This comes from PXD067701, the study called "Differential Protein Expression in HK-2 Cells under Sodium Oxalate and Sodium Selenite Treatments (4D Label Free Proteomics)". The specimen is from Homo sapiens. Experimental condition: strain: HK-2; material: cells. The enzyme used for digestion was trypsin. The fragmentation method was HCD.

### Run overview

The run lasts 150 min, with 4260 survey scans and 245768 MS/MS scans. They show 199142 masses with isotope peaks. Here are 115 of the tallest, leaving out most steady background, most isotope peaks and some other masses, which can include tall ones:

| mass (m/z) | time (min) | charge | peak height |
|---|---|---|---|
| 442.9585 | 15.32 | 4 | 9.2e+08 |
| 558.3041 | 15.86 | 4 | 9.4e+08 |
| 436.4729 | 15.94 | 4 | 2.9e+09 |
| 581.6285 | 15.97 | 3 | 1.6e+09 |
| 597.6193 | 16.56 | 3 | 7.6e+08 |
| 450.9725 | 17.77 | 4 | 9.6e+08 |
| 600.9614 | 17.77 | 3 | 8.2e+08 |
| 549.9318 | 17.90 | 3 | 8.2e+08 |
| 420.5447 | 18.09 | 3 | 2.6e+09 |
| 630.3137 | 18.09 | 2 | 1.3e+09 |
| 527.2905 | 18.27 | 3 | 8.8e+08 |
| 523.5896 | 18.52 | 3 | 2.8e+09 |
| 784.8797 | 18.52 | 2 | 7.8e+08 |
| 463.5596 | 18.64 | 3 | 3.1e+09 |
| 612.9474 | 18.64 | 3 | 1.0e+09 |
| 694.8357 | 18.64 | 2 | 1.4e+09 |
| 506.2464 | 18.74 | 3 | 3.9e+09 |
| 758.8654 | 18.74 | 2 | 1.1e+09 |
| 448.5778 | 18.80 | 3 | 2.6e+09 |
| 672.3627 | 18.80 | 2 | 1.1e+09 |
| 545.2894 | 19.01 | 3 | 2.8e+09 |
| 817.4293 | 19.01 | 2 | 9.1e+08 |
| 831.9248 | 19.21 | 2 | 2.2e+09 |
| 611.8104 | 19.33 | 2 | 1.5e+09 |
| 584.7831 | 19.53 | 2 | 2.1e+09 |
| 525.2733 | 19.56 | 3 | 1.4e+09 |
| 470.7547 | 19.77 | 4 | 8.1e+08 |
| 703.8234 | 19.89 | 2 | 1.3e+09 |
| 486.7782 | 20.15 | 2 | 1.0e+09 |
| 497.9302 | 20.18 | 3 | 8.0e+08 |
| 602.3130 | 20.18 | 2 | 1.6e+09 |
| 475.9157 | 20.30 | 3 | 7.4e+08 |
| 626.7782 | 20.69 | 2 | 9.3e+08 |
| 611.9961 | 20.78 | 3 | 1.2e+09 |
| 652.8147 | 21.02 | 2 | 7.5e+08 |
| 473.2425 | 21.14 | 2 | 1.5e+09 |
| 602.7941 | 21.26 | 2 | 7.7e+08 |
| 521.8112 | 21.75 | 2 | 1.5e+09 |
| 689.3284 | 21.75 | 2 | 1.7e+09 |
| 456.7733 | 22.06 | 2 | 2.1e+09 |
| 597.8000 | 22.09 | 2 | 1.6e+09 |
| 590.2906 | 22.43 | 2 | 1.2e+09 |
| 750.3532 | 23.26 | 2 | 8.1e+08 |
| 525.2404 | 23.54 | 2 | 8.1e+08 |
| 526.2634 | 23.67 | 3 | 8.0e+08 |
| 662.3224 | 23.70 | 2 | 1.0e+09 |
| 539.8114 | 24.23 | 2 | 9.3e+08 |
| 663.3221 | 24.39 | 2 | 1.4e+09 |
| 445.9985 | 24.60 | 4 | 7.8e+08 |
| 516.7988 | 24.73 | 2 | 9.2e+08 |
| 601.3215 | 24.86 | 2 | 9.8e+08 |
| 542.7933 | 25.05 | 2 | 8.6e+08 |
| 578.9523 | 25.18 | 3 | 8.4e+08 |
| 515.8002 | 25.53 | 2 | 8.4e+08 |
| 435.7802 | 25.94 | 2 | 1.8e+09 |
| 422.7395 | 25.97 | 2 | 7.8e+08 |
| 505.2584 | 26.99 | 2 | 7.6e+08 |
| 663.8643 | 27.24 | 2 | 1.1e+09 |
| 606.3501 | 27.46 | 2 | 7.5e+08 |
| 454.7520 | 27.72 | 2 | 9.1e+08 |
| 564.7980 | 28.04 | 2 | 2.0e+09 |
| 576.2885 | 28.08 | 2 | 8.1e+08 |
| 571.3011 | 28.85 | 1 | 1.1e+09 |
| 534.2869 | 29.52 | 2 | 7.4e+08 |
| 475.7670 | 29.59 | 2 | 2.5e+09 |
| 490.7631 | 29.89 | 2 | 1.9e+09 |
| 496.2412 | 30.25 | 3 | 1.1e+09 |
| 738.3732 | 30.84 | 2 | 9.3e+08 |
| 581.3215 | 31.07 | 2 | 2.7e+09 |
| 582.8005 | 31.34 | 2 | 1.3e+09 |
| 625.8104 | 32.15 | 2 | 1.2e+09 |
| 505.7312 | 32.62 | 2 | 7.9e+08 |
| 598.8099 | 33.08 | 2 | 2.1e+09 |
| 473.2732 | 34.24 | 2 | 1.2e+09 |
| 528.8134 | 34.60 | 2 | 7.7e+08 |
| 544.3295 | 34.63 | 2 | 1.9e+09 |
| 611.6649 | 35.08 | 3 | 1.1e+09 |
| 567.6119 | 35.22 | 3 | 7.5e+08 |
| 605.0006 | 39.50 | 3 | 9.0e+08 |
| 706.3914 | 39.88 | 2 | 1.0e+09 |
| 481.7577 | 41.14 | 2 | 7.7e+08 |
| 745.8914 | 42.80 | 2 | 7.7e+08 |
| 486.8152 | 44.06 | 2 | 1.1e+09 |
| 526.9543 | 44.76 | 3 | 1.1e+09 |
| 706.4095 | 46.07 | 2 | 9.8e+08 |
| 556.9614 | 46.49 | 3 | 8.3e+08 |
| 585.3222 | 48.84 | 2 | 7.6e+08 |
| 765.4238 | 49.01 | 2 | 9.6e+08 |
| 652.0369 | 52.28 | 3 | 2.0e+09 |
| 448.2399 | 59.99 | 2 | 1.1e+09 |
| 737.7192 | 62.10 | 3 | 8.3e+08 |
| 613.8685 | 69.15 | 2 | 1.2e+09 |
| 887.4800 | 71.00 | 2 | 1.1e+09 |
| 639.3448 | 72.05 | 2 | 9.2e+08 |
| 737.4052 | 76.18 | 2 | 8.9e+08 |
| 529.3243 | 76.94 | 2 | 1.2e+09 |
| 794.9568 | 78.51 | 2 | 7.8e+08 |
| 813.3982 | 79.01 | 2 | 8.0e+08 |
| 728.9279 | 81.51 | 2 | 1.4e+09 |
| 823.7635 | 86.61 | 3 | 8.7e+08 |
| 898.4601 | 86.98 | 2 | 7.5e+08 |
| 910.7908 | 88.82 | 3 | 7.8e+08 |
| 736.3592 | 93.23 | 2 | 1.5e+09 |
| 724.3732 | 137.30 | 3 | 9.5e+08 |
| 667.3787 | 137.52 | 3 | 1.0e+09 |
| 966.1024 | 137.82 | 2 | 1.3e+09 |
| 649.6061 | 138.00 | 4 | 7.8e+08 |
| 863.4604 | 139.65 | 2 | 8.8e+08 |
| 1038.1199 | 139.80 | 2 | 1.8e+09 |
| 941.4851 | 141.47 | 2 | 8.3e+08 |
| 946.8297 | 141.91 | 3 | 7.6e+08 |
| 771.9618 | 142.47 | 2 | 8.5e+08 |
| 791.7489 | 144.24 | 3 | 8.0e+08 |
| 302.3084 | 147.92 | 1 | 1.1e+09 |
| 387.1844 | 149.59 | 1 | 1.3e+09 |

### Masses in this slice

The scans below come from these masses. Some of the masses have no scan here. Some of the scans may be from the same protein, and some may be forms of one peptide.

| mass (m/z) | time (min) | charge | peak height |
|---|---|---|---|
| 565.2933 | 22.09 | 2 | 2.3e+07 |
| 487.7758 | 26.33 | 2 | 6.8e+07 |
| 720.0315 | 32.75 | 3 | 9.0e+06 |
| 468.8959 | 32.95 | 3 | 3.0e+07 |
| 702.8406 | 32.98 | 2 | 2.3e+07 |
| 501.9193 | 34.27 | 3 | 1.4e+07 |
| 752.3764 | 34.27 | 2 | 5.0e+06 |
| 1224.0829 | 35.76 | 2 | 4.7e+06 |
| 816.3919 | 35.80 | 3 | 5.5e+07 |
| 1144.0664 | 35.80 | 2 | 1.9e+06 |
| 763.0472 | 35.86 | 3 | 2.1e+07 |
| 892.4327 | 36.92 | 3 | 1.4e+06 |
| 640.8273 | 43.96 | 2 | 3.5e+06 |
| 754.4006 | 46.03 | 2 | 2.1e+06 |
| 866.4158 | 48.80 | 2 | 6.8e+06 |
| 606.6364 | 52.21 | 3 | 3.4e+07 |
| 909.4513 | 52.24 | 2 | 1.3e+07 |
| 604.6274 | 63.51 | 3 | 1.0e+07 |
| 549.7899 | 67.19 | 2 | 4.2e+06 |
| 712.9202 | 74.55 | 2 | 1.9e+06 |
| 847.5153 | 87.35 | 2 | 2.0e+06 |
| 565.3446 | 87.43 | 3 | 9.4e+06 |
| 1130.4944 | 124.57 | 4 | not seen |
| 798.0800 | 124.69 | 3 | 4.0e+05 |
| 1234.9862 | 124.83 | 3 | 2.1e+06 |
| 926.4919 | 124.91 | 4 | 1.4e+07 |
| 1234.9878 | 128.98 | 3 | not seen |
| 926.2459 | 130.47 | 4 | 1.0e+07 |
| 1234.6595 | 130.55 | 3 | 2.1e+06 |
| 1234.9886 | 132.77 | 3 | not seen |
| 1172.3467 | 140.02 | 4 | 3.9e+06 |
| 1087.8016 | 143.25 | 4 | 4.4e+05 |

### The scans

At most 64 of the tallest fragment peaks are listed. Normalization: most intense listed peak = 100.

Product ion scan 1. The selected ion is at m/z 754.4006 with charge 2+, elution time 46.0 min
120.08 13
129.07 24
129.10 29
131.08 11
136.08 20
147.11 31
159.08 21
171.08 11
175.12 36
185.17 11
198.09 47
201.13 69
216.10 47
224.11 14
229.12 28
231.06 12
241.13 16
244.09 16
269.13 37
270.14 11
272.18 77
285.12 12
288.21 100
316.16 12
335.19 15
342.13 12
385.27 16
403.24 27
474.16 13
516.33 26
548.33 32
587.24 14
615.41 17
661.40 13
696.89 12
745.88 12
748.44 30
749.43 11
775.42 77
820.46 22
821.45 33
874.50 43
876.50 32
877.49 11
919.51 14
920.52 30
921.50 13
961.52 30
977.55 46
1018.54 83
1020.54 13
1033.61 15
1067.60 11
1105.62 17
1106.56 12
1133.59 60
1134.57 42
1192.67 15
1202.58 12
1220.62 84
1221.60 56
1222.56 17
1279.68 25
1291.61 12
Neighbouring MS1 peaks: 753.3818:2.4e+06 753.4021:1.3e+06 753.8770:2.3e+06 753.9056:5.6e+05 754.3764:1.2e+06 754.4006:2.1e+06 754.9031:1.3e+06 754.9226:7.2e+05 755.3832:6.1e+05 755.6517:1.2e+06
Fragment ions: 136.08 (Y immonium) | 175.12 (y1) | 201.13 (a2) | 229.12 (b2) | 272.18 (y2) | 316.16 (b3) | 385.27 (y3) | 548.33 (y4) | 661.40 (y5) | 696.89 (y12(2+)) | 745.88 (precursor-17(2+)) | 748.44 (y6) | 876.50 (y7) | 977.55 (y8) | 1105.62 (y9) | 1279.68 (y11)
Peptide: DISSQTQSIYIPR (confidence 0.99)

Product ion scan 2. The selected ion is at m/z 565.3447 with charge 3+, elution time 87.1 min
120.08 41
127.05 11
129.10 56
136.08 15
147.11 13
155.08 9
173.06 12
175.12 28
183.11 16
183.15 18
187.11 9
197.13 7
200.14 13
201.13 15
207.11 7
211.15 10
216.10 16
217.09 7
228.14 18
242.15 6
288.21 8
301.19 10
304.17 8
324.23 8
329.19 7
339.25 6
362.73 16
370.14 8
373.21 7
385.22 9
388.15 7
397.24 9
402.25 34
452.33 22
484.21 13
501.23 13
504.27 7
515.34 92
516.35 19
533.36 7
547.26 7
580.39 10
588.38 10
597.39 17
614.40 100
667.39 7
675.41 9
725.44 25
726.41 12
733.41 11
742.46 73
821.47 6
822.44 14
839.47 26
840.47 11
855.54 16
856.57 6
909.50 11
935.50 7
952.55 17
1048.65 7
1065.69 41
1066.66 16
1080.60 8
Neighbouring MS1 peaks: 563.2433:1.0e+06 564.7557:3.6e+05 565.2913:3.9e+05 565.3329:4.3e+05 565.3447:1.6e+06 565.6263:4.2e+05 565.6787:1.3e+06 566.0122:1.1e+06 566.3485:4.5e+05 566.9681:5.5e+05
Fragment ions: 173.06 (b2) | 175.12 (y1) | 183.15 (int. PI-28) | 200.14 (int. NI-28) | 211.15 (int. PI) | 216.10 (int. TN) | 228.14 (int. NI) | 288.21 (y2) | 324.23 (int. PIL) | 329.19 (int. TNI) | 370.14 (b4-18) | 385.22 (y3-17) | 388.15 (b4) | 402.25 (y3) | 452.33 (int. IKPI) | 484.21 (b5-17) | 501.23 (b5) | 515.34 (y4) | 533.36 (y9(2+)) | 597.39 (y10(2+)) | 614.40 (y5) | 725.44 (y6-17) | 742.46 (y6) | 822.44 (b8-17) | 839.47 (b8) | 855.54 (y7) | 952.55 (b9) | 1048.65 (y9-17) | 1065.69 (y9) | 1080.60 (b10)
Peptide: GDTNIKPILQVINIR (confidence 0.99)

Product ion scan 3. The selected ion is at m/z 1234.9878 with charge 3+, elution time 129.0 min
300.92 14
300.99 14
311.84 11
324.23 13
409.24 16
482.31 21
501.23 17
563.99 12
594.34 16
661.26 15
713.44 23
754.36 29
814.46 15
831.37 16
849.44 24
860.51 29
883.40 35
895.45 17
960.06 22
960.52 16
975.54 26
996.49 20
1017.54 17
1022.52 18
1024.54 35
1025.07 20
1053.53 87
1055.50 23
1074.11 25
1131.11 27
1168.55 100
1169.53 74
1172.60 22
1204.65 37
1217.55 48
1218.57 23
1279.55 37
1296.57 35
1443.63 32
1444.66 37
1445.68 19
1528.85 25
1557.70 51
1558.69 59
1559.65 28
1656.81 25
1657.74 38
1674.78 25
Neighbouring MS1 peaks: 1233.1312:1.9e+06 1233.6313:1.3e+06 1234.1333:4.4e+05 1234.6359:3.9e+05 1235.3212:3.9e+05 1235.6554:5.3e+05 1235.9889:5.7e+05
Fragment ions: 324.23 (int. PLI) | 409.24 (y3) | 713.44 (b6) | 754.36 (y7) | 860.51 (b7) | 883.40 (y8) | 975.54 (b8) | 996.49 (y9) | 1131.11 (b19(2+)) | 1204.65 (b20(2+)) | 1557.70 (y14) | 1558.69 (y14 isotope)
Peptide: LNKPFLFDTKPLIVQYEVN[Deamidated]FQNGIEC[Carbamidomethyl]GGAYVK (confidence 0.50); or LNKPFLFDTKPLIVQYEVNFQN[Deamidated]GIEC[Carbamidomethyl]GGAYVK (confidence 0.25); or LNKPFLFDTKPLIVQ[Deamidated]YEVNFQNGIEC[Carbamidomethyl]GGAYVK (confidence 0.10); or something unlisted (confidence 0.15)
The peaks do not settle the modification site.

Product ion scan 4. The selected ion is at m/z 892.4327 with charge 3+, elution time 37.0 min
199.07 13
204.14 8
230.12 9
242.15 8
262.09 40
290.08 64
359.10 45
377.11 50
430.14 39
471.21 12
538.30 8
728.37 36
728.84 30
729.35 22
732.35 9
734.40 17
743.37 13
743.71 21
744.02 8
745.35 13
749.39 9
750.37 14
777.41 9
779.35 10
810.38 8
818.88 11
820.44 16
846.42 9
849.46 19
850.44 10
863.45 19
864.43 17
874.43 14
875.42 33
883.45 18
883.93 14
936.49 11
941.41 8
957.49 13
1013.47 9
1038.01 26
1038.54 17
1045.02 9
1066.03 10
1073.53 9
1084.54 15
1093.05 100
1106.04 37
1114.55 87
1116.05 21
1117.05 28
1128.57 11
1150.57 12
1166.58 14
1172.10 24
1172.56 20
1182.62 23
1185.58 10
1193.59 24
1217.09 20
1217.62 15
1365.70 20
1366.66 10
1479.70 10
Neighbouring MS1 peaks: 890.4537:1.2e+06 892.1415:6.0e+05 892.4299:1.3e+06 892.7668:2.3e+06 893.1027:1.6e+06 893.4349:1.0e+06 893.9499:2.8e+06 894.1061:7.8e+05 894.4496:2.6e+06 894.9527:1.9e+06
Fragment ions: 204.14 (y2) | 262.09 (a2) | 290.08 (b2) | 359.10 (b3-18) | 377.11 (b3) | 430.14 (b4-18) | 538.30 (y4) | 749.39 (y6) | 777.41 (y13-18(2+)) | 846.42 (y7-17) | 863.45 (y7) | 957.49 (y16(2+)) | 1066.03 (y18(2+)) | 1073.53 (y9-18) | 1106.04 (y19-17(2+)) | 1114.55 (y19(2+)) | 1193.59 (y21(2+))
Peptide: C[Carbamidomethyl]ESAPGC[Carbamidomethyl]GVWQRPVIDNPNYK[Carbamyl]GK (confidence 0.35); or something unlisted (confidence 0.65)

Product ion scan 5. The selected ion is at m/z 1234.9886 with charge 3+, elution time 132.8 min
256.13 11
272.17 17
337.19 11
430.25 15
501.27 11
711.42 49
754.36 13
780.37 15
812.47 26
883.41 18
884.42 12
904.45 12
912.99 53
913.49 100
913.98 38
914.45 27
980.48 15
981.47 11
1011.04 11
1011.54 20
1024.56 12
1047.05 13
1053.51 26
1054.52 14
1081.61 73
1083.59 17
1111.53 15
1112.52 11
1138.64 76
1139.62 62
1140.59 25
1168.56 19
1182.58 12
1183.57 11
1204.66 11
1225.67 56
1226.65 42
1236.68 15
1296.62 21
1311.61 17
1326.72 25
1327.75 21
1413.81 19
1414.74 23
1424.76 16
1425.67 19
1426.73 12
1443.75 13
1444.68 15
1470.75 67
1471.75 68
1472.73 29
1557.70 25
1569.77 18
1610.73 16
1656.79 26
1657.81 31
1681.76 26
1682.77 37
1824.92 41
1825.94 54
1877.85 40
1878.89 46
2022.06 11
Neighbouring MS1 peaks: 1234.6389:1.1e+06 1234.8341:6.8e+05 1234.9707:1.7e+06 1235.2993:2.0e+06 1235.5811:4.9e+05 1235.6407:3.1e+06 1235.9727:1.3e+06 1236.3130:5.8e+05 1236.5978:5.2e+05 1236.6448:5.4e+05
Fragment ions: 754.36 (y7) | 883.41 (y8) | 884.42 (y16-18(2+)) | 1053.51 (y10) | 1204.66 (b10) | 1296.62 (y12) | 1425.67 (y13-18) | 1557.70 (y14) | 1656.79 (y15)
Peptide: LNKPFLFDTKPLIVQYEVNFQN[Deamidated]GIEC[Carbamidomethyl]GGAYVK (confidence 0.50); or LNKPFLFDTKPLIVQYEVN[Deamidated]FQNGIEC[Carbamidomethyl]GGAYVK (confidence 0.05); or something unlisted (confidence 0.45)
The peaks do not settle the modification site.

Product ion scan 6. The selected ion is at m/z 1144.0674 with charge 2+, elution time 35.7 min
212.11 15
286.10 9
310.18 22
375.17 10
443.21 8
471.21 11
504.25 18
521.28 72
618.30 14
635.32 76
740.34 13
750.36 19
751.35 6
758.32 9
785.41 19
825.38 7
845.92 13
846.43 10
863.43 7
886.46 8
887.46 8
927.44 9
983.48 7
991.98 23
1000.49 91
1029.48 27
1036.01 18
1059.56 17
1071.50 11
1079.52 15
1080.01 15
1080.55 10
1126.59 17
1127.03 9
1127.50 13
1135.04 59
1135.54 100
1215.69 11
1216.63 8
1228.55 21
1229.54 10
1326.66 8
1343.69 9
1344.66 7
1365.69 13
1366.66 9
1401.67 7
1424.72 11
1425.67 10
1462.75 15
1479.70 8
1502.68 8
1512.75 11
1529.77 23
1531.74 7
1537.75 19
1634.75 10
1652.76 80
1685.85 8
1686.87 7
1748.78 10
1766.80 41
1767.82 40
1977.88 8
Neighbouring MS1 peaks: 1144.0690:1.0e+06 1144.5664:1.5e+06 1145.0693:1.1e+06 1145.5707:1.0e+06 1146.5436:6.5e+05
Fragment ions: 310.18 (y2) | 504.25 (y4-17) | 521.28 (y4) | 635.32 (y5) | 758.32 (b8) | 863.43 (y7) | 991.98 (y17-17(2+)) | 1000.49 (y17(2+)) | 1036.01 (y18(2+)) | 1059.56 (y9) | 1079.52 (y19(2+)) | 1135.04 (precursor-18(2+)) | 1135.54 (precursor-17(2+)) | 1228.55 (b11) | 1326.66 (y11-17) | 1343.69 (y11) | 1512.75 (y12-17) | 1529.77 (y12) | 1537.75 (b14) | 1634.75 (b15-18) | 1652.76 (b15) | 1685.85 (y14) | 1766.80 (b16)
Peptide: ESAPGC[Carbamidomethyl]GVWQRPVIDNPNYK (confidence 0.99)

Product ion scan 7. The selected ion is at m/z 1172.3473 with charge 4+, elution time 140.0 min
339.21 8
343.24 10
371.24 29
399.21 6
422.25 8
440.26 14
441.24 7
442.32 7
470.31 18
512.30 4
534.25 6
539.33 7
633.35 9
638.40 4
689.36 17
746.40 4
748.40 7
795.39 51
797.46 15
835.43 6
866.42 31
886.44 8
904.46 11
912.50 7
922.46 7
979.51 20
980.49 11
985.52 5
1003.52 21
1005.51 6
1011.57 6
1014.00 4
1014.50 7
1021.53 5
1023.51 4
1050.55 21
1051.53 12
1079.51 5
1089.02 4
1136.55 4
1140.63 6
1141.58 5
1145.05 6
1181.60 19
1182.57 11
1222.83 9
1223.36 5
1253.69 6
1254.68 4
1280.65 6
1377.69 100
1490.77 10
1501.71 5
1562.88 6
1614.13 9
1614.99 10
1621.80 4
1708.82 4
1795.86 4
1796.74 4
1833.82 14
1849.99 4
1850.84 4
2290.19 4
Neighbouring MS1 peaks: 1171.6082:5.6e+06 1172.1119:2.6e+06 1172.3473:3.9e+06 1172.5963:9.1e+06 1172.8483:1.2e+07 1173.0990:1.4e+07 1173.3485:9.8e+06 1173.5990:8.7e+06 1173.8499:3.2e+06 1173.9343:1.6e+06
Fragment ions: no ion series assigned
Peptide: no peptide assigned

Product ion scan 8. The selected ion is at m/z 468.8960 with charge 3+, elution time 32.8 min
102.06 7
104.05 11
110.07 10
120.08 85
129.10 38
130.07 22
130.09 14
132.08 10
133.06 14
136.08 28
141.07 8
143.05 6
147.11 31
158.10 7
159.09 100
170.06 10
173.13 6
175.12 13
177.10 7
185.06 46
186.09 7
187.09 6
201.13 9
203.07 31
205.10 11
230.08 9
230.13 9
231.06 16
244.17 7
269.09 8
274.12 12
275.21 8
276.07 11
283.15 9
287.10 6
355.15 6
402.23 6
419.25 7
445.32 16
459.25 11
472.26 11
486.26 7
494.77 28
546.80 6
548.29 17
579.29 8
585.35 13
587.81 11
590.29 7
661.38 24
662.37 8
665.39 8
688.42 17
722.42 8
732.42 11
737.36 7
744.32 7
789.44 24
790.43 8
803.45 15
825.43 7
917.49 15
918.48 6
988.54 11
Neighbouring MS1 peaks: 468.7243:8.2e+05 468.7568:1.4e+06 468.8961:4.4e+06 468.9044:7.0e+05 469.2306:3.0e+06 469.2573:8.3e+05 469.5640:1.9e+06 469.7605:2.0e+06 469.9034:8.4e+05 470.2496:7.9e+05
Fragment ions: 129.10 (y1-18) | 130.09 (y1-17) | 147.11 (y1) | 159.09 (W immonium) | 203.07 (a2) | 231.06 (b2) | 275.21 (y2) | 287.10 (int. NDG) | 402.23 (y7(2+)) | 445.32 (y4) | 459.25 (y8(2+)) | 486.26 (y9-17(2+)) | 494.77 (y9(2+)) | 579.29 (y10-17(2+)) | 587.81 (y10(2+)) | 688.42 (y6) | 803.45 (y7) | 917.49 (y8) | 988.54 (y9)
Peptide: DDWANDGWGLKK (confidence 0.99)

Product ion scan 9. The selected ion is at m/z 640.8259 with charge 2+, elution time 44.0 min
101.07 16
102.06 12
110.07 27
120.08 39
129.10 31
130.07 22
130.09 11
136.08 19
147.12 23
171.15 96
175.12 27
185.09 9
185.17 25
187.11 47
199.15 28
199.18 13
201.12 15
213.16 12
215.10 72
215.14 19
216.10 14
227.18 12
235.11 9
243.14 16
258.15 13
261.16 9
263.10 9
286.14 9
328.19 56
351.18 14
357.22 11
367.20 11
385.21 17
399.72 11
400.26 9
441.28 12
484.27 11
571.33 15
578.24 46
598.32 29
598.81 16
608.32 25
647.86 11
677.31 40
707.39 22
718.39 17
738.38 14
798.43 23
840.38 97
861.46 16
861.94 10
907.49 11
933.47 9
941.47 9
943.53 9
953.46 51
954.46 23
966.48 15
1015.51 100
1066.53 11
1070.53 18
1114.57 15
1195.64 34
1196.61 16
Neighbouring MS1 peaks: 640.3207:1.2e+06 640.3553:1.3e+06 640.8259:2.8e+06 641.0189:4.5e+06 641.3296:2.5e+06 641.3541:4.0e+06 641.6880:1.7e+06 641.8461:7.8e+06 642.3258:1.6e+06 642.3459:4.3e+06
Fragment ions: 102.06 (E immonium) | 136.08 (Y immonium) | 175.12 (y1) | 187.11 (a2) | 215.10 (b2) | 328.19 (b3) | 441.28 (b4) | 578.24 (y5) | 677.31 (y6) | 840.38 (y7) | 953.46 (y8)
Peptide: DVIIYVGC[Carbamidomethyl]GER (confidence 0.99)

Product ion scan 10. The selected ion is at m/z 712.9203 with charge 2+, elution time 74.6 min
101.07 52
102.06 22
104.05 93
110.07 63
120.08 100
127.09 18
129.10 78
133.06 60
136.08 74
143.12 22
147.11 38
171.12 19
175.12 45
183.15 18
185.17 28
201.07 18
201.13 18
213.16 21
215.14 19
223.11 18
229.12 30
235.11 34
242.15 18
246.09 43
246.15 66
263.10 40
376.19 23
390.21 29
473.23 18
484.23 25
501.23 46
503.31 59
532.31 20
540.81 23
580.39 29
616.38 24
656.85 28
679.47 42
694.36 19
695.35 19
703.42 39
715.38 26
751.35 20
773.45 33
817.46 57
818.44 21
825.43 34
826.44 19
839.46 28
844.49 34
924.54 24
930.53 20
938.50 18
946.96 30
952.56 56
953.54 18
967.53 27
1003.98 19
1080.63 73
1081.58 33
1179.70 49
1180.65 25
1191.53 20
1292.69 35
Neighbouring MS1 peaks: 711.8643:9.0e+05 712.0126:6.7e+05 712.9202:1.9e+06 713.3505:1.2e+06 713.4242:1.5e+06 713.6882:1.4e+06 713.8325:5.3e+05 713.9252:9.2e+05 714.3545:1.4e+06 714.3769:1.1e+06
Against scan 2, the neutral mass is about 269.19 Da lighter. Recurring here: that scan's b5, b8, b9 and b10. Moved by the same mass: that scan's y3 to 133.06 (y1 here), y4 to 246.15 (y2 here).
Fragment ions: 101.07 (Q immonium) | 133.06 (y1) | 229.12 (y2-17) | 246.15 (y2) | 501.23 (b5) | 532.31 (b10-17(2+)) | 540.81 (b10(2+)) | 839.46 (b8) | 952.56 (b9) | 1080.63 (b10) | 1179.70 (b11)
Peptide: GDTNIKPILQVIN (confidence 0.99)

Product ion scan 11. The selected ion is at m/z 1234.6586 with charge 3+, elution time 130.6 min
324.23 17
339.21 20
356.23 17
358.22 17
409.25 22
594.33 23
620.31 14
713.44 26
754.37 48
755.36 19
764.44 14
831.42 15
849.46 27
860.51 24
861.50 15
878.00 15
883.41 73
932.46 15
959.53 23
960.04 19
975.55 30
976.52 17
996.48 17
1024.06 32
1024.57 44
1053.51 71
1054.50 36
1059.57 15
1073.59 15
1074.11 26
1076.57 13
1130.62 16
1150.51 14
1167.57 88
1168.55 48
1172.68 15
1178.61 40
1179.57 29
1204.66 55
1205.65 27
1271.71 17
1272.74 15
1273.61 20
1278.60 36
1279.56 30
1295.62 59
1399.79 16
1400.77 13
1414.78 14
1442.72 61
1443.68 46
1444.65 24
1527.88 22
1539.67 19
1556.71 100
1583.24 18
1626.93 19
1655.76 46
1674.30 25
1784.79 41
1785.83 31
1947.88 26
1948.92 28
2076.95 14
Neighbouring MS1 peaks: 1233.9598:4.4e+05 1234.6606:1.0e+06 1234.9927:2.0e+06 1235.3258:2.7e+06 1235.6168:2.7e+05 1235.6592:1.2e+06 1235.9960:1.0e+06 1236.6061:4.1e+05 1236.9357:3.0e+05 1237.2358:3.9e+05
Fragment ions: 339.21 (b3-17) | 356.23 (b3) | 409.25 (y3) | 594.33 (y6) | 620.31 (int. PFLFD) | 713.44 (b6) | 754.37 (y7) | 764.44 (b13(2+)) | 860.51 (b7) | 878.00 (b15(2+)) | 883.41 (y8) | 959.53 (b16(2+)) | 996.48 (y9) | 1024.06 (b17(2+)) | 1024.57 (b17(2+) isotope) | 1053.51 (y10) | 1073.59 (b18(2+)) | 1076.57 (b9) | 1130.62 (b19(2+)) | 1150.51 (y11-17) | 1167.57 (y11) | 1204.66 (b10) | 1278.60 (y12-17) | 1295.62 (y12) | 1527.88 (b13) | 1539.67 (y14-17) | 1556.71 (y14) | 1655.76 (y15) | 1947.88 (y17)
Peptide: LNKPFLFDTKPLIVQYEVNFQNGIEC[Carbamidomethyl]GGAYVK (confidence 0.99)

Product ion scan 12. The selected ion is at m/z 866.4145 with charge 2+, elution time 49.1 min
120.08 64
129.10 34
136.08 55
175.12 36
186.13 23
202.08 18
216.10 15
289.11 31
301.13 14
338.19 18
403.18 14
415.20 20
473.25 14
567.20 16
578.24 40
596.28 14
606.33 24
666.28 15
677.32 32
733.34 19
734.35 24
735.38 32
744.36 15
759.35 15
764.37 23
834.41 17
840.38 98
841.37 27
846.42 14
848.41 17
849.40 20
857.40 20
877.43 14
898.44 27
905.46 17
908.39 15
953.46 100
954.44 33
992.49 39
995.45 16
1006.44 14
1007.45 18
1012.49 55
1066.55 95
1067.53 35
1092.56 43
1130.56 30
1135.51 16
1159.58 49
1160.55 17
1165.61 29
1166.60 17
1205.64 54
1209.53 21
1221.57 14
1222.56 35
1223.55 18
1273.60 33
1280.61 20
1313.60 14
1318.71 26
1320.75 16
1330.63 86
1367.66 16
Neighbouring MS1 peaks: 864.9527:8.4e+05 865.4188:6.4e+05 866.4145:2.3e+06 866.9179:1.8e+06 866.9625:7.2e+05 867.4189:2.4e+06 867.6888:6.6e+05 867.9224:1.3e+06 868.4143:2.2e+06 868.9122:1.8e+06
Relative to scan 9, the neutral mass is about 451.18 Da heavier. Recurring here: scan 9's y1, y5, y6, y7 and y8. Moved by the same mass: scan 9's b2 to 666.28 (b6 here).
Fragment ions: 136.08 (Y immonium) | 175.12 (y1) | 567.20 (b5) | 578.24 (y5) | 666.28 (b6) | 677.32 (y6) | 840.38 (y7) | 857.40 (precursor-18(2+)) | 953.46 (y8) | 1066.55 (y9) | 1165.61 (y10) | 1280.61 (y11) | 1367.66 (y12)
Peptide: YSNSDVIIYVGC[Carbamidomethyl]GER (confidence 0.99)

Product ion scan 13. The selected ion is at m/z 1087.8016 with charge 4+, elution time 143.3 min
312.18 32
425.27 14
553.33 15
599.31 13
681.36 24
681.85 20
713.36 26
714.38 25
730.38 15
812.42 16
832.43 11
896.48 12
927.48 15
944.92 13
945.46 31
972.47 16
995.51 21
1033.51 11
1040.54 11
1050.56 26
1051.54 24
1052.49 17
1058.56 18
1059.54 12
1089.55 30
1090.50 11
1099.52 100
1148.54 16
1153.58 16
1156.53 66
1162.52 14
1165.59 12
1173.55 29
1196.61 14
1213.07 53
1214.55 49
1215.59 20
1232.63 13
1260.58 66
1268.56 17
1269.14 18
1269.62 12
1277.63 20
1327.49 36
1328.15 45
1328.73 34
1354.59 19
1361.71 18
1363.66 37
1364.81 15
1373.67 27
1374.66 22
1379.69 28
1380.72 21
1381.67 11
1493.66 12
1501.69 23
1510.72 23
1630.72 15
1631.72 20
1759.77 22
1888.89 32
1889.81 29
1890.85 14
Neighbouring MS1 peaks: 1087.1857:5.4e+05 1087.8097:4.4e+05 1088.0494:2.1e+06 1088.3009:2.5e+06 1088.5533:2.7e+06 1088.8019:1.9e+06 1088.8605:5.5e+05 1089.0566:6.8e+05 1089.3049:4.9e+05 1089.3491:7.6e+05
Fragment ions: 312.18 (y2) | 425.27 (y3) | 553.33 (y4) | 713.36 (y5) | 730.38 (b7) | 812.42 (y6) | 927.48 (b9-18) | 944.92 (y15(2+)) | 945.46 (b9) | 972.47 (y7) | 1040.54 (b10-18) | 1058.56 (b10) | 1090.50 (y18-18(2+)) | 1099.52 (y18(2+)) | 1156.53 (y19(2+)) | 1173.55 (y9) | 1213.07 (y20(2+)) | 1215.59 (b12-17) | 1232.63 (b12) | 1374.66 (y36(3+)) | 1379.69 (b13) | 1501.69 (y12) | 1510.72 (b14) | 1630.72 (y13) | 1631.72 (y13 isotope) | 1759.77 (y14)
Peptide: LLMSDGLNTLSSFMLATQLNPLVEEEQLSSNC[Carbamidomethyl]VC[Carbamidomethyl]QIHR (confidence 0.99)

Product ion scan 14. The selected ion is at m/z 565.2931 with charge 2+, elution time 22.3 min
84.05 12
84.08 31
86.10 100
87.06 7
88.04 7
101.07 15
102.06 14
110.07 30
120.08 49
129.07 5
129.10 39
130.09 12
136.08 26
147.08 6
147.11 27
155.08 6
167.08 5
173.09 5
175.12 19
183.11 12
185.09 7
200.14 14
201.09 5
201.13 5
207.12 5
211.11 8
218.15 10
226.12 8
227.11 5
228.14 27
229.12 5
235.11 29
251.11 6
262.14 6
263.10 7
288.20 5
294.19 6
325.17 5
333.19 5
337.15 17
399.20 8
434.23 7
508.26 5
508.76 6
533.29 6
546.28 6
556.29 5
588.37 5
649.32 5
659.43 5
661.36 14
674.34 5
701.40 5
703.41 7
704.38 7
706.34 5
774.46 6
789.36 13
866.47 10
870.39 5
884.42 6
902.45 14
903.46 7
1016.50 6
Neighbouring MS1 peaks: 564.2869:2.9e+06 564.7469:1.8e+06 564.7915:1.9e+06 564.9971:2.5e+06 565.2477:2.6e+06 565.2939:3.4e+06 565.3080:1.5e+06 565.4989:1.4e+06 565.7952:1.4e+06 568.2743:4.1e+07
Fragment ions: 84.05 (Q-17 immonium) | 84.08 (K-17 immonium) | 86.10 (L/I immonium) | 87.06 (N immonium) | 88.04 (D immonium) | 101.07 (Q immonium) | 110.07 (H immonium) | 120.08 (F immonium) | 129.10 (y1-18) | 130.09 (y1-17) | 147.11 (y1) | 200.14 (a2) | 201.13 (int. LD-28) | 211.11 (b2-17) | 228.14 (b2) | 229.12 (int. LD) | 262.14 (y2) | 399.20 (y3) | 546.28 (y4) | 556.29 (precursor-18(2+)) | 789.36 (y6) | 902.45 (y7) | 1016.50 (y8)
Peptide: LNLDQFHDK (confidence 0.99)

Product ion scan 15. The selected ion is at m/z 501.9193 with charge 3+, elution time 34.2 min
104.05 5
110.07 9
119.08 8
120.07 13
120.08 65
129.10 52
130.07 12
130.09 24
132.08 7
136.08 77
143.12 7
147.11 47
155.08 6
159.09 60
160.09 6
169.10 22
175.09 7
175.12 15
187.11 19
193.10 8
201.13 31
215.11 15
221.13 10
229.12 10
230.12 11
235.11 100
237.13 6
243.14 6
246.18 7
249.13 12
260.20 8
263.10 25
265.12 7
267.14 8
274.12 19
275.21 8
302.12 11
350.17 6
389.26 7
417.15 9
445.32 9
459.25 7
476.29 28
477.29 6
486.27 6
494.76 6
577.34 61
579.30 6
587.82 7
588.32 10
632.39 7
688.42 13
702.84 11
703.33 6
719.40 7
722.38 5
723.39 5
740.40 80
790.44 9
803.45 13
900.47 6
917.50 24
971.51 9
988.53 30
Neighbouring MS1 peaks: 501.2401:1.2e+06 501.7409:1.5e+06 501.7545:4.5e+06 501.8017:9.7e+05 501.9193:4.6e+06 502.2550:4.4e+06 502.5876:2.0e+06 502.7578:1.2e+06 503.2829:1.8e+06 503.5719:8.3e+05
Against scan 8, the neutral mass is about 99.07 Da heavier. Shared peaks include that scan's y4, y6, y7, y8, y8(2+), y9, y9(2+) and y10(2+).
Fragment ions: 129.10 (y1-18) | 130.09 (y1-17) | 147.11 (y1) | 159.09 (W immonium) | 187.11 (a2) | 215.11 (b2) | 275.21 (y2) | 417.15 (int. DDW) | 445.32 (y4) | 459.25 (y8(2+)) | 494.76 (y9(2+)) | 579.30 (y10-17(2+)) | 587.82 (y10(2+)) | 588.32 (y10(2+) isotope) | 688.42 (y6) | 702.84 (y12(2+)) | 803.45 (y7) | 900.47 (y8-17) | 917.50 (y8) | 971.51 (y9-17) | 988.53 (y9)
Peptide: VDDWANDGWGLKK (confidence 0.99)

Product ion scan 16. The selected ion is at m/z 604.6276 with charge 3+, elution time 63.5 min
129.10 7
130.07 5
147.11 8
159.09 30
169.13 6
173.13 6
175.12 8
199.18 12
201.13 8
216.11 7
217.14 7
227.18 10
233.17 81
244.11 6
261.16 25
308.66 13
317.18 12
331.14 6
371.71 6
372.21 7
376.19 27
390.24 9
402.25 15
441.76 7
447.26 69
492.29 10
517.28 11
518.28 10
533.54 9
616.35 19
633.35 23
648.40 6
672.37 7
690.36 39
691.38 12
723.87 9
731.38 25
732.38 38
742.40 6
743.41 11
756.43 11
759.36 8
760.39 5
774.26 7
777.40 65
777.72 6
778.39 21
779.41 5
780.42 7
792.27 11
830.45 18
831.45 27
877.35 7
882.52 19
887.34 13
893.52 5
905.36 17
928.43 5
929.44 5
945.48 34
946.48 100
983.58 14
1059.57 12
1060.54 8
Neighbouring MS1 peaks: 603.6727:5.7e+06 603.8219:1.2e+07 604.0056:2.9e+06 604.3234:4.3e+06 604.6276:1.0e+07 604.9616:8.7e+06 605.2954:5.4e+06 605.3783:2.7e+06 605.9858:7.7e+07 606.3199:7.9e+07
Fragment ions: no ion series assigned
Peptide: no peptide assigned

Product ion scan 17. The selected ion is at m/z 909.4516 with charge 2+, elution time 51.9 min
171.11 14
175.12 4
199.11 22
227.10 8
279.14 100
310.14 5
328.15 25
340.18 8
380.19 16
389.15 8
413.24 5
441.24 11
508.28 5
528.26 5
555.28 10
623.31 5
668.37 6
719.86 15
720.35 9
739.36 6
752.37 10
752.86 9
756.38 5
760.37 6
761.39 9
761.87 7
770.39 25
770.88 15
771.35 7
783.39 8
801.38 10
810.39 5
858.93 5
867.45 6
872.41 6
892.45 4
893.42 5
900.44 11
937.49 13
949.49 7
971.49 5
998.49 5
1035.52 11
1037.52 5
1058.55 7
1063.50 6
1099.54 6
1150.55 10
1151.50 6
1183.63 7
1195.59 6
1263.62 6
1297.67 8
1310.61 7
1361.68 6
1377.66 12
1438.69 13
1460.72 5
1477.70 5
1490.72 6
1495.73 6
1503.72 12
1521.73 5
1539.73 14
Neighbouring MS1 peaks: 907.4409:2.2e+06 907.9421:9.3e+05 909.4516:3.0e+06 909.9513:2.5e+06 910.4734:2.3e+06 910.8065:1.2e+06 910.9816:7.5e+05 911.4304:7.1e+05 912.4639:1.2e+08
Fragment ions: 171.11 (a2) | 199.11 (b2) | 227.10 (int. PE) | 279.14 (y2) | 310.14 (b3-18) | 328.15 (b3) | 380.19 (y3) | 413.24 (a4) | 441.24 (b4) | 508.28 (y4) | 555.28 (b5) | 623.31 (y5) | 668.37 (b6) | 719.86 (b12(2+)) | 760.37 (y6) | 761.39 (b13-18(2+)) | 761.87 (b13-17(2+)) | 770.39 (b13(2+)) | 783.39 (b7) | 801.38 (y13-18(2+)) | 810.39 (y13(2+)) | 858.93 (y14(2+)) | 900.44 (precursor-18(2+)) | 1035.52 (y8) | 1150.55 (y9) | 1195.59 (b10) | 1263.62 (y10) | 1310.61 (b11) | 1377.66 (y11) | 1438.69 (b12) | 1490.72 (y12) | 1521.73 (b13-18) | 1539.73 (b13)
Peptide: TPELNLDQFHDKTPY (confidence 0.99)

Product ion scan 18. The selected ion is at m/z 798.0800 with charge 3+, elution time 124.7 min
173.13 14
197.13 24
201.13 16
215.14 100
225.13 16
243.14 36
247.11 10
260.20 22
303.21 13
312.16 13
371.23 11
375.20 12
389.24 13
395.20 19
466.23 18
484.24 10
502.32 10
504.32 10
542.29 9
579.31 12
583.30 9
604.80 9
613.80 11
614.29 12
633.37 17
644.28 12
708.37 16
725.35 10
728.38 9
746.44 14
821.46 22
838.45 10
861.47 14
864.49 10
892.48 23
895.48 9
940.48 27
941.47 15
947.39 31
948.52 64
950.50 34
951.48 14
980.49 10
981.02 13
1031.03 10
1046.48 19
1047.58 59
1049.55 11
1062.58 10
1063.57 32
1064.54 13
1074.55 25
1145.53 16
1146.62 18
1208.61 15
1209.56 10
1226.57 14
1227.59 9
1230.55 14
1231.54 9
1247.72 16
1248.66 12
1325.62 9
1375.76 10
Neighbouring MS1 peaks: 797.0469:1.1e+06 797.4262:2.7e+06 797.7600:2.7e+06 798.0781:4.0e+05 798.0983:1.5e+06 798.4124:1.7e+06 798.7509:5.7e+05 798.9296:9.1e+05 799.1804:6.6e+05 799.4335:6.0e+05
Fragment ions: 303.21 (y3) | 579.31 (y5) | 708.37 (y6) | 821.46 (y7) | 950.50 (y8) | 1063.57 (y9) | 1230.55 (b12)
Peptide: IAPPGNYDTSDVVLELEFEGVK (confidence 0.90)

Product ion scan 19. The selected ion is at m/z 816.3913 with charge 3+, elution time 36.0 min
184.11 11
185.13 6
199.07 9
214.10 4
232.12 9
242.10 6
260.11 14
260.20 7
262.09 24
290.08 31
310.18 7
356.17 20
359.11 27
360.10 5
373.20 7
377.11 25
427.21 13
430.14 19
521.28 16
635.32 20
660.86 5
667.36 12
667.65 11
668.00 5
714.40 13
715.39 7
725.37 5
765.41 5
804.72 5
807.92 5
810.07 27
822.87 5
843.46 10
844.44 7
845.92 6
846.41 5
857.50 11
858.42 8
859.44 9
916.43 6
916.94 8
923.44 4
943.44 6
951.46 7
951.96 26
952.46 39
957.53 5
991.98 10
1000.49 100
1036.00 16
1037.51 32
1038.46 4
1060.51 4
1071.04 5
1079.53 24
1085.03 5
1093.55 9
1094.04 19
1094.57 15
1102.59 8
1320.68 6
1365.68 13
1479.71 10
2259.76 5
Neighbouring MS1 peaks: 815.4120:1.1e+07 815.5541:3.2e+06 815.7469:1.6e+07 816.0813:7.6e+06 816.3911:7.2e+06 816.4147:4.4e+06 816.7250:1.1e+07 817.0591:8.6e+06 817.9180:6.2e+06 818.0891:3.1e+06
Compared with scan 6, the neutral mass is about 160.03 Da heavier. The two peak together, so the shorter may have broken off the longer in the ion source. Recurring here: scan 6's y2, y4, y5, y17(2+), y18(2+) and y19(2+).
Fragment ions: 262.09 (a2) | 290.08 (b2) | 310.18 (y2) | 359.11 (b3-18) | 377.11 (b3) | 430.14 (b4-18) | 521.28 (y4) | 635.32 (y5) | 765.41 (y12(2+)) | 843.46 (y14(2+)) | 846.41 (y7-17) | 923.44 (y15(2+)) | 943.44 (y16-17(2+)) | 951.96 (y16(2+)) | 952.46 (y16(2+) isotope) | 991.98 (y17-17(2+)) | 1000.49 (y17(2+)) | 1036.00 (y18(2+)) | 1071.04 (y19-17(2+)) | 1079.53 (y19(2+))
Peptide: C[Carbamidomethyl]ESAPGC[Carbamidomethyl]GVWQRPVIDNPNYK (confidence 0.90)

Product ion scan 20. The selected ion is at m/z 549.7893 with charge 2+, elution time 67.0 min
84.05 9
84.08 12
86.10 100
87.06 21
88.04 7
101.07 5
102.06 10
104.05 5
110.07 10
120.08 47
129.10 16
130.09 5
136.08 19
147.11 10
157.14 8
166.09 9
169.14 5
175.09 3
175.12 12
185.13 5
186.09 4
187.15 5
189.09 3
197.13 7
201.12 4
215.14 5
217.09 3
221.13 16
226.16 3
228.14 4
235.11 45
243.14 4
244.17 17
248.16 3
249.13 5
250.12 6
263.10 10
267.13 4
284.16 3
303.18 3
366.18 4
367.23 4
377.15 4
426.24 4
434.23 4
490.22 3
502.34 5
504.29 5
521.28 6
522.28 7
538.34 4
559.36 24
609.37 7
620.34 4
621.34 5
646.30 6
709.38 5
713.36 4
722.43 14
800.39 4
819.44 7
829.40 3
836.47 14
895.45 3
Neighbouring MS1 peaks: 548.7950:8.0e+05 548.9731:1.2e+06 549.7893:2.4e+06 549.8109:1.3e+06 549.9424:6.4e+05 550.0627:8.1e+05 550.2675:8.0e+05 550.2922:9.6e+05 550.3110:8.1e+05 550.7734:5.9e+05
Fragment ions: 86.10 (L/I immonium) | 87.06 (N immonium) | 88.04 (a1) | 120.08 (F immonium) | 136.08 (Y immonium) | 175.12 (y1) | 187.15 (int. TL-28) | 197.13 (int. TL-18) | 215.14 (int. TL) | 235.11 (a2) | 263.10 (b2) | 377.15 (b3) | 502.34 (y4) | 559.36 (y5) | 722.43 (y6) | 819.44 (y7-17) | 836.47 (y7)
Peptide: DFNYGTLLR (confidence 0.98)

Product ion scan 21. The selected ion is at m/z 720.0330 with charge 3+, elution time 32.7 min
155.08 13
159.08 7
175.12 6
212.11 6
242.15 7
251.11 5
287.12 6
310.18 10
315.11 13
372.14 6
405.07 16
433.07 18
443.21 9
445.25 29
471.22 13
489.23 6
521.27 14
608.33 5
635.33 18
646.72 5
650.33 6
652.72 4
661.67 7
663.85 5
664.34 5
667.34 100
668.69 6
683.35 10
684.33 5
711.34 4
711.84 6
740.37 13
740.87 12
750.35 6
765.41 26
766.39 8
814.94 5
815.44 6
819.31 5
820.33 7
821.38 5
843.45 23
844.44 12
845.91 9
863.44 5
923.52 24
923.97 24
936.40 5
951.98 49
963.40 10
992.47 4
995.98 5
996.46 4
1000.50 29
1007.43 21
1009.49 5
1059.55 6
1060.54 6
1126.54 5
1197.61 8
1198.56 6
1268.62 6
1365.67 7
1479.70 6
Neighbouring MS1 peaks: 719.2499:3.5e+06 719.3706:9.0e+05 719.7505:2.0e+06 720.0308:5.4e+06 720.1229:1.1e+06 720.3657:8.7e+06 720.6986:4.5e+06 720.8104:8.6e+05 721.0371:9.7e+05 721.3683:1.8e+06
Compared with scan 6, this peptide measures about 129.04 Da lighter. Shared peaks include scan 6's y2, y4, y5, y7, y9 and y17(2+).
Fragment ions: 159.08 (b2) | 310.18 (y2) | 521.27 (y4) | 608.33 (y10(2+)) | 635.33 (y5) | 663.85 (y11-17(2+)) | 667.34 (y17(3+)) | 750.35 (y6) | 765.41 (y12(2+)) | 814.94 (y13(2+)) | 815.44 (y13(2+) isotope) | 843.45 (y14(2+)) | 863.44 (y7) | 951.98 (y16(2+)) | 1000.50 (y17(2+)) | 1059.55 (y9)
Peptide: SAPGC[Carbamidomethyl]GVWQRPVIDNPNYK (confidence 0.99)

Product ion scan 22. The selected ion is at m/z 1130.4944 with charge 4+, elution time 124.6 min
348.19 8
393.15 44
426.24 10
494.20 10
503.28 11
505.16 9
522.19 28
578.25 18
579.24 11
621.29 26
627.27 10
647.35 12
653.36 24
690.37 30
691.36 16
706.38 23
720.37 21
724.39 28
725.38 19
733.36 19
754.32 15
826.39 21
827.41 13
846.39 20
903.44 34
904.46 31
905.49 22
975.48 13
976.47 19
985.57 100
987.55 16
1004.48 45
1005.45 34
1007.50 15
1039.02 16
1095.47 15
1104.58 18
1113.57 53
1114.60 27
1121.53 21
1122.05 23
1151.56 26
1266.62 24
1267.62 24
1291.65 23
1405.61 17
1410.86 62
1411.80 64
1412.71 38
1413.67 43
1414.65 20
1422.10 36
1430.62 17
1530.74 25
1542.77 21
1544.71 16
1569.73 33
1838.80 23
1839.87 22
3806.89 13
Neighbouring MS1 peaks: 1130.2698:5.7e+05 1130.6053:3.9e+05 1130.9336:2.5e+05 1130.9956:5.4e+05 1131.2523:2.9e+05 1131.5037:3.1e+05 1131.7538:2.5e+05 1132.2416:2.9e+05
Fragment ions: 393.15 (b3) | 503.28 (y4) | 505.16 (b4-17) | 522.19 (b4) | 903.44 (y8) | 1004.48 (y9) | 1151.56 (y10) | 1413.67 (y12) | 1422.10 (y24(2+)) | 1430.62 (y36(3+)) | 1839.87 (y16)
Peptide: NDYEMTFNNETSVMPC[Carbamidomethyl]EDDHHLPTVQ[Deamidated]FDFTGIDDLENK (confidence 0.40); or NDYEMTFN[Deamidated]NETSVMPC[Carbamidomethyl]EDDHHLPTVQFDFTGIDDLENK (confidence 0.20); or NDYEMTFNN[Deamidated]ETSVMPC[Carbamidomethyl]EDDHHLPTVQFDFTGIDDLENK (confidence 0.20); or something unlisted (confidence 0.20)
The peaks do not settle the modification site.

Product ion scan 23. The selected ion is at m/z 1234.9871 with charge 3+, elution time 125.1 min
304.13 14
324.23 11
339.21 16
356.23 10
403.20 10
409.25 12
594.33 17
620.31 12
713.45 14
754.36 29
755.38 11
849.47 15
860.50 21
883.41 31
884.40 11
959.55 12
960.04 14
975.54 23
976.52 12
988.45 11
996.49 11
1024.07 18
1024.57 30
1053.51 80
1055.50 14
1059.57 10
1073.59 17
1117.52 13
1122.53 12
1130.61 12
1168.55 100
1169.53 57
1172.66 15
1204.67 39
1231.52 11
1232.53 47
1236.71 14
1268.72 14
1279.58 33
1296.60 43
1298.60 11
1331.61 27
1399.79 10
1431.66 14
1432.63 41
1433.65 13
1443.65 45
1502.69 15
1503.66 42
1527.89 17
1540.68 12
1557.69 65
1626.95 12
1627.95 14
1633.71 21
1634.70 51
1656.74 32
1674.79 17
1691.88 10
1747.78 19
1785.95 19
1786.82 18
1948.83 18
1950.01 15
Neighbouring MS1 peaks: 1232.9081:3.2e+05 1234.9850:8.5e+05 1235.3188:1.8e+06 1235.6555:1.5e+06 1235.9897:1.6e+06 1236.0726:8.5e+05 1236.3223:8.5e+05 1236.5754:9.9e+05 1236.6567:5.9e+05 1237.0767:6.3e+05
Compared with scan 11, this peptide measures about 0.99 Da heavier. Recurring here: scan 11's b18(2+), b19(2+), y3, y6, y7, y8, y9 and y10. Moved by the same mass: scan 11's y11 to 1168.55, y12 to 1296.60, y14 to 1557.69, y15 to 1656.74.
Fragment ions: 339.21 (b3-17) | 356.23 (b3) | 409.25 (y3) | 594.33 (y6) | 620.31 (int. PFLFD) | 713.45 (b6) | 754.36 (y7) | 860.50 (b7) | 883.41 (y8) | 884.40 (y16-18(2+)) | 959.55 (b16(2+)) | 975.54 (b8) | 996.49 (y9) | 1024.07 (b17(2+)) | 1024.57 (b17(2+) isotope) | 1053.51 (y10) | 1059.57 (b9-17) | 1073.59 (b18(2+)) | 1130.61 (b19(2+)) | 1168.55 (y11) | 1204.67 (b10) | 1279.58 (y12-17) | 1296.60 (y12) | 1443.65 (y13) | 1527.89 (b13) | 1540.68 (y14-17) | 1557.69 (y14) | 1626.95 (b14) | 1627.95 (b14 isotope) | 1656.74 (y15)
Peptide: LNKPFLFDTKPLIVQYEVNFQN[Deamidated]GIEC[Carbamidomethyl]GGAYVK (confidence 0.99)

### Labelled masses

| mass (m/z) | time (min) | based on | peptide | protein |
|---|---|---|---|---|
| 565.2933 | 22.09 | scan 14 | LNLDQFHDK | CANX |
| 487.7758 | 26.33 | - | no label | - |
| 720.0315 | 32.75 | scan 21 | SAPGC[Carbamidomethyl]GVWQRPVIDNPNYK | CANX |
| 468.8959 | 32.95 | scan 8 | DDWANDGWGLKK | CANX |
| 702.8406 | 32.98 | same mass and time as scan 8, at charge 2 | DDWANDGWGLKK | CANX |
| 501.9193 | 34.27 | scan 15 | VDDWANDGWGLKK | CANX |
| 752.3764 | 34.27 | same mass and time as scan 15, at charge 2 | VDDWANDGWGLKK | CANX |
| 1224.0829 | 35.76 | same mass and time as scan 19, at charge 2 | C[Carbamidomethyl]ESAPGC[Carbamidomethyl]GVWQRPVIDNPNYK | CANX |
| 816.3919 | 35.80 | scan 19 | C[Carbamidomethyl]ESAPGC[Carbamidomethyl]GVWQRPVIDNPNYK | CANX |
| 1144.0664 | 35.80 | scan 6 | ESAPGC[Carbamidomethyl]GVWQRPVIDNPNYK | CANX |
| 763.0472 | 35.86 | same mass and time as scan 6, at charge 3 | ESAPGC[Carbamidomethyl]GVWQRPVIDNPNYK | CANX |
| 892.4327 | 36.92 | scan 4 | C[Carbamidomethyl]ESAPGC[Carbamidomethyl]GVWQRPVIDNPNYK[Carbamyl]GK (only a guess) | CANX, if the peptide is right |
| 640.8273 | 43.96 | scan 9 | DVIIYVGC[Carbamidomethyl]GER | ATP6V1A |
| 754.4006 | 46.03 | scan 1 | DISSQTQSIYIPR | ATP6V1A |
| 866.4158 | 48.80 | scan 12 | YSNSDVIIYVGC[Carbamidomethyl]GER | ATP6V1A |
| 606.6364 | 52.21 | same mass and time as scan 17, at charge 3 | TPELNLDQFHDKTPY | CANX |
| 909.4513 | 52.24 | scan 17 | TPELNLDQFHDKTPY | CANX |
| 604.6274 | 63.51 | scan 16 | no label | - |
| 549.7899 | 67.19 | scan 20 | DFNYGTLLR | PBDC1 |
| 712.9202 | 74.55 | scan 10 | GDTNIKPILQVIN | RPA1 |
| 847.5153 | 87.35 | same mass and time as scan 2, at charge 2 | GDTNIKPILQVINIR | RPA1 |
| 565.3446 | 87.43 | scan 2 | GDTNIKPILQVINIR | RPA1 |
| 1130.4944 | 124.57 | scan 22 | NDYEMTFNNETSVMPC[Carbamidomethyl]EDDHHLPTVQ[Deamidated]FDFTGIDDLENK (only a guess) | RPA1, if the peptide is right |
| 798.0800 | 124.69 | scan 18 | IAPPGNYDTSDVVLELEFEGVK | ATP6V1A |
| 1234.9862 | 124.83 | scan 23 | LNKPFLFDTKPLIVQYEVNFQN[Deamidated]GIEC[Carbamidomethyl]GGAYVK | CANX |
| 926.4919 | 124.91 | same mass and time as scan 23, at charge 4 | LNKPFLFDTKPLIVQYEVNFQN[Deamidated]GIEC[Carbamidomethyl]GGAYVK | CANX |
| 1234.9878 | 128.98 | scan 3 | LNKPFLFDTKPLIVQYEVN[Deamidated]FQNGIEC[Carbamidomethyl]GGAYVK (site uncertain) | CANX |
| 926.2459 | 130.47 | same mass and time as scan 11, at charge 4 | LNKPFLFDTKPLIVQYEVNFQNGIEC[Carbamidomethyl]GGAYVK | CANX |
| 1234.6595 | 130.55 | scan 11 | LNKPFLFDTKPLIVQYEVNFQNGIEC[Carbamidomethyl]GGAYVK | CANX |
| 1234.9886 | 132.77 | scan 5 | LNKPFLFDTKPLIVQYEVNFQN[Deamidated]GIEC[Carbamidomethyl]GGAYVK (only a guess) | CANX, if the peptide is right |
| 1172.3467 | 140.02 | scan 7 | no label | - |
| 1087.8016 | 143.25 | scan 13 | LLMSDGLNTLSSFMLATQLNPLVEEEQLSSNC[Carbamidomethyl]VC[Carbamidomethyl]QIHR | RPA1 |

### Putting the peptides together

- Scans 1, 9, 12 and 18: 4 peptides of V-type proton ATPase catalytic subunit A (ATP6V1A, P38606). These scans cover residues 108-120, 179-200 and 266-280 of its 617 residues.
- Scans 2, 10 and 13: 3 peptides of Replication protein A 70 kDa DNA-binding subunit (RPA1, P27694). These scans cover residues 17-31 and 44-81 of its 616 residues. Scan 22 may belong here too.
- Scans 3, 6, 8, 11, 14, 15, 17, 19, 21 and 23: 8 peptides of Calnexin (CANX, P27824). These scans cover residues 135-166, 171-185, 360-380 and 447-459 of its 592 residues. Scans 4 and 5 may belong here too.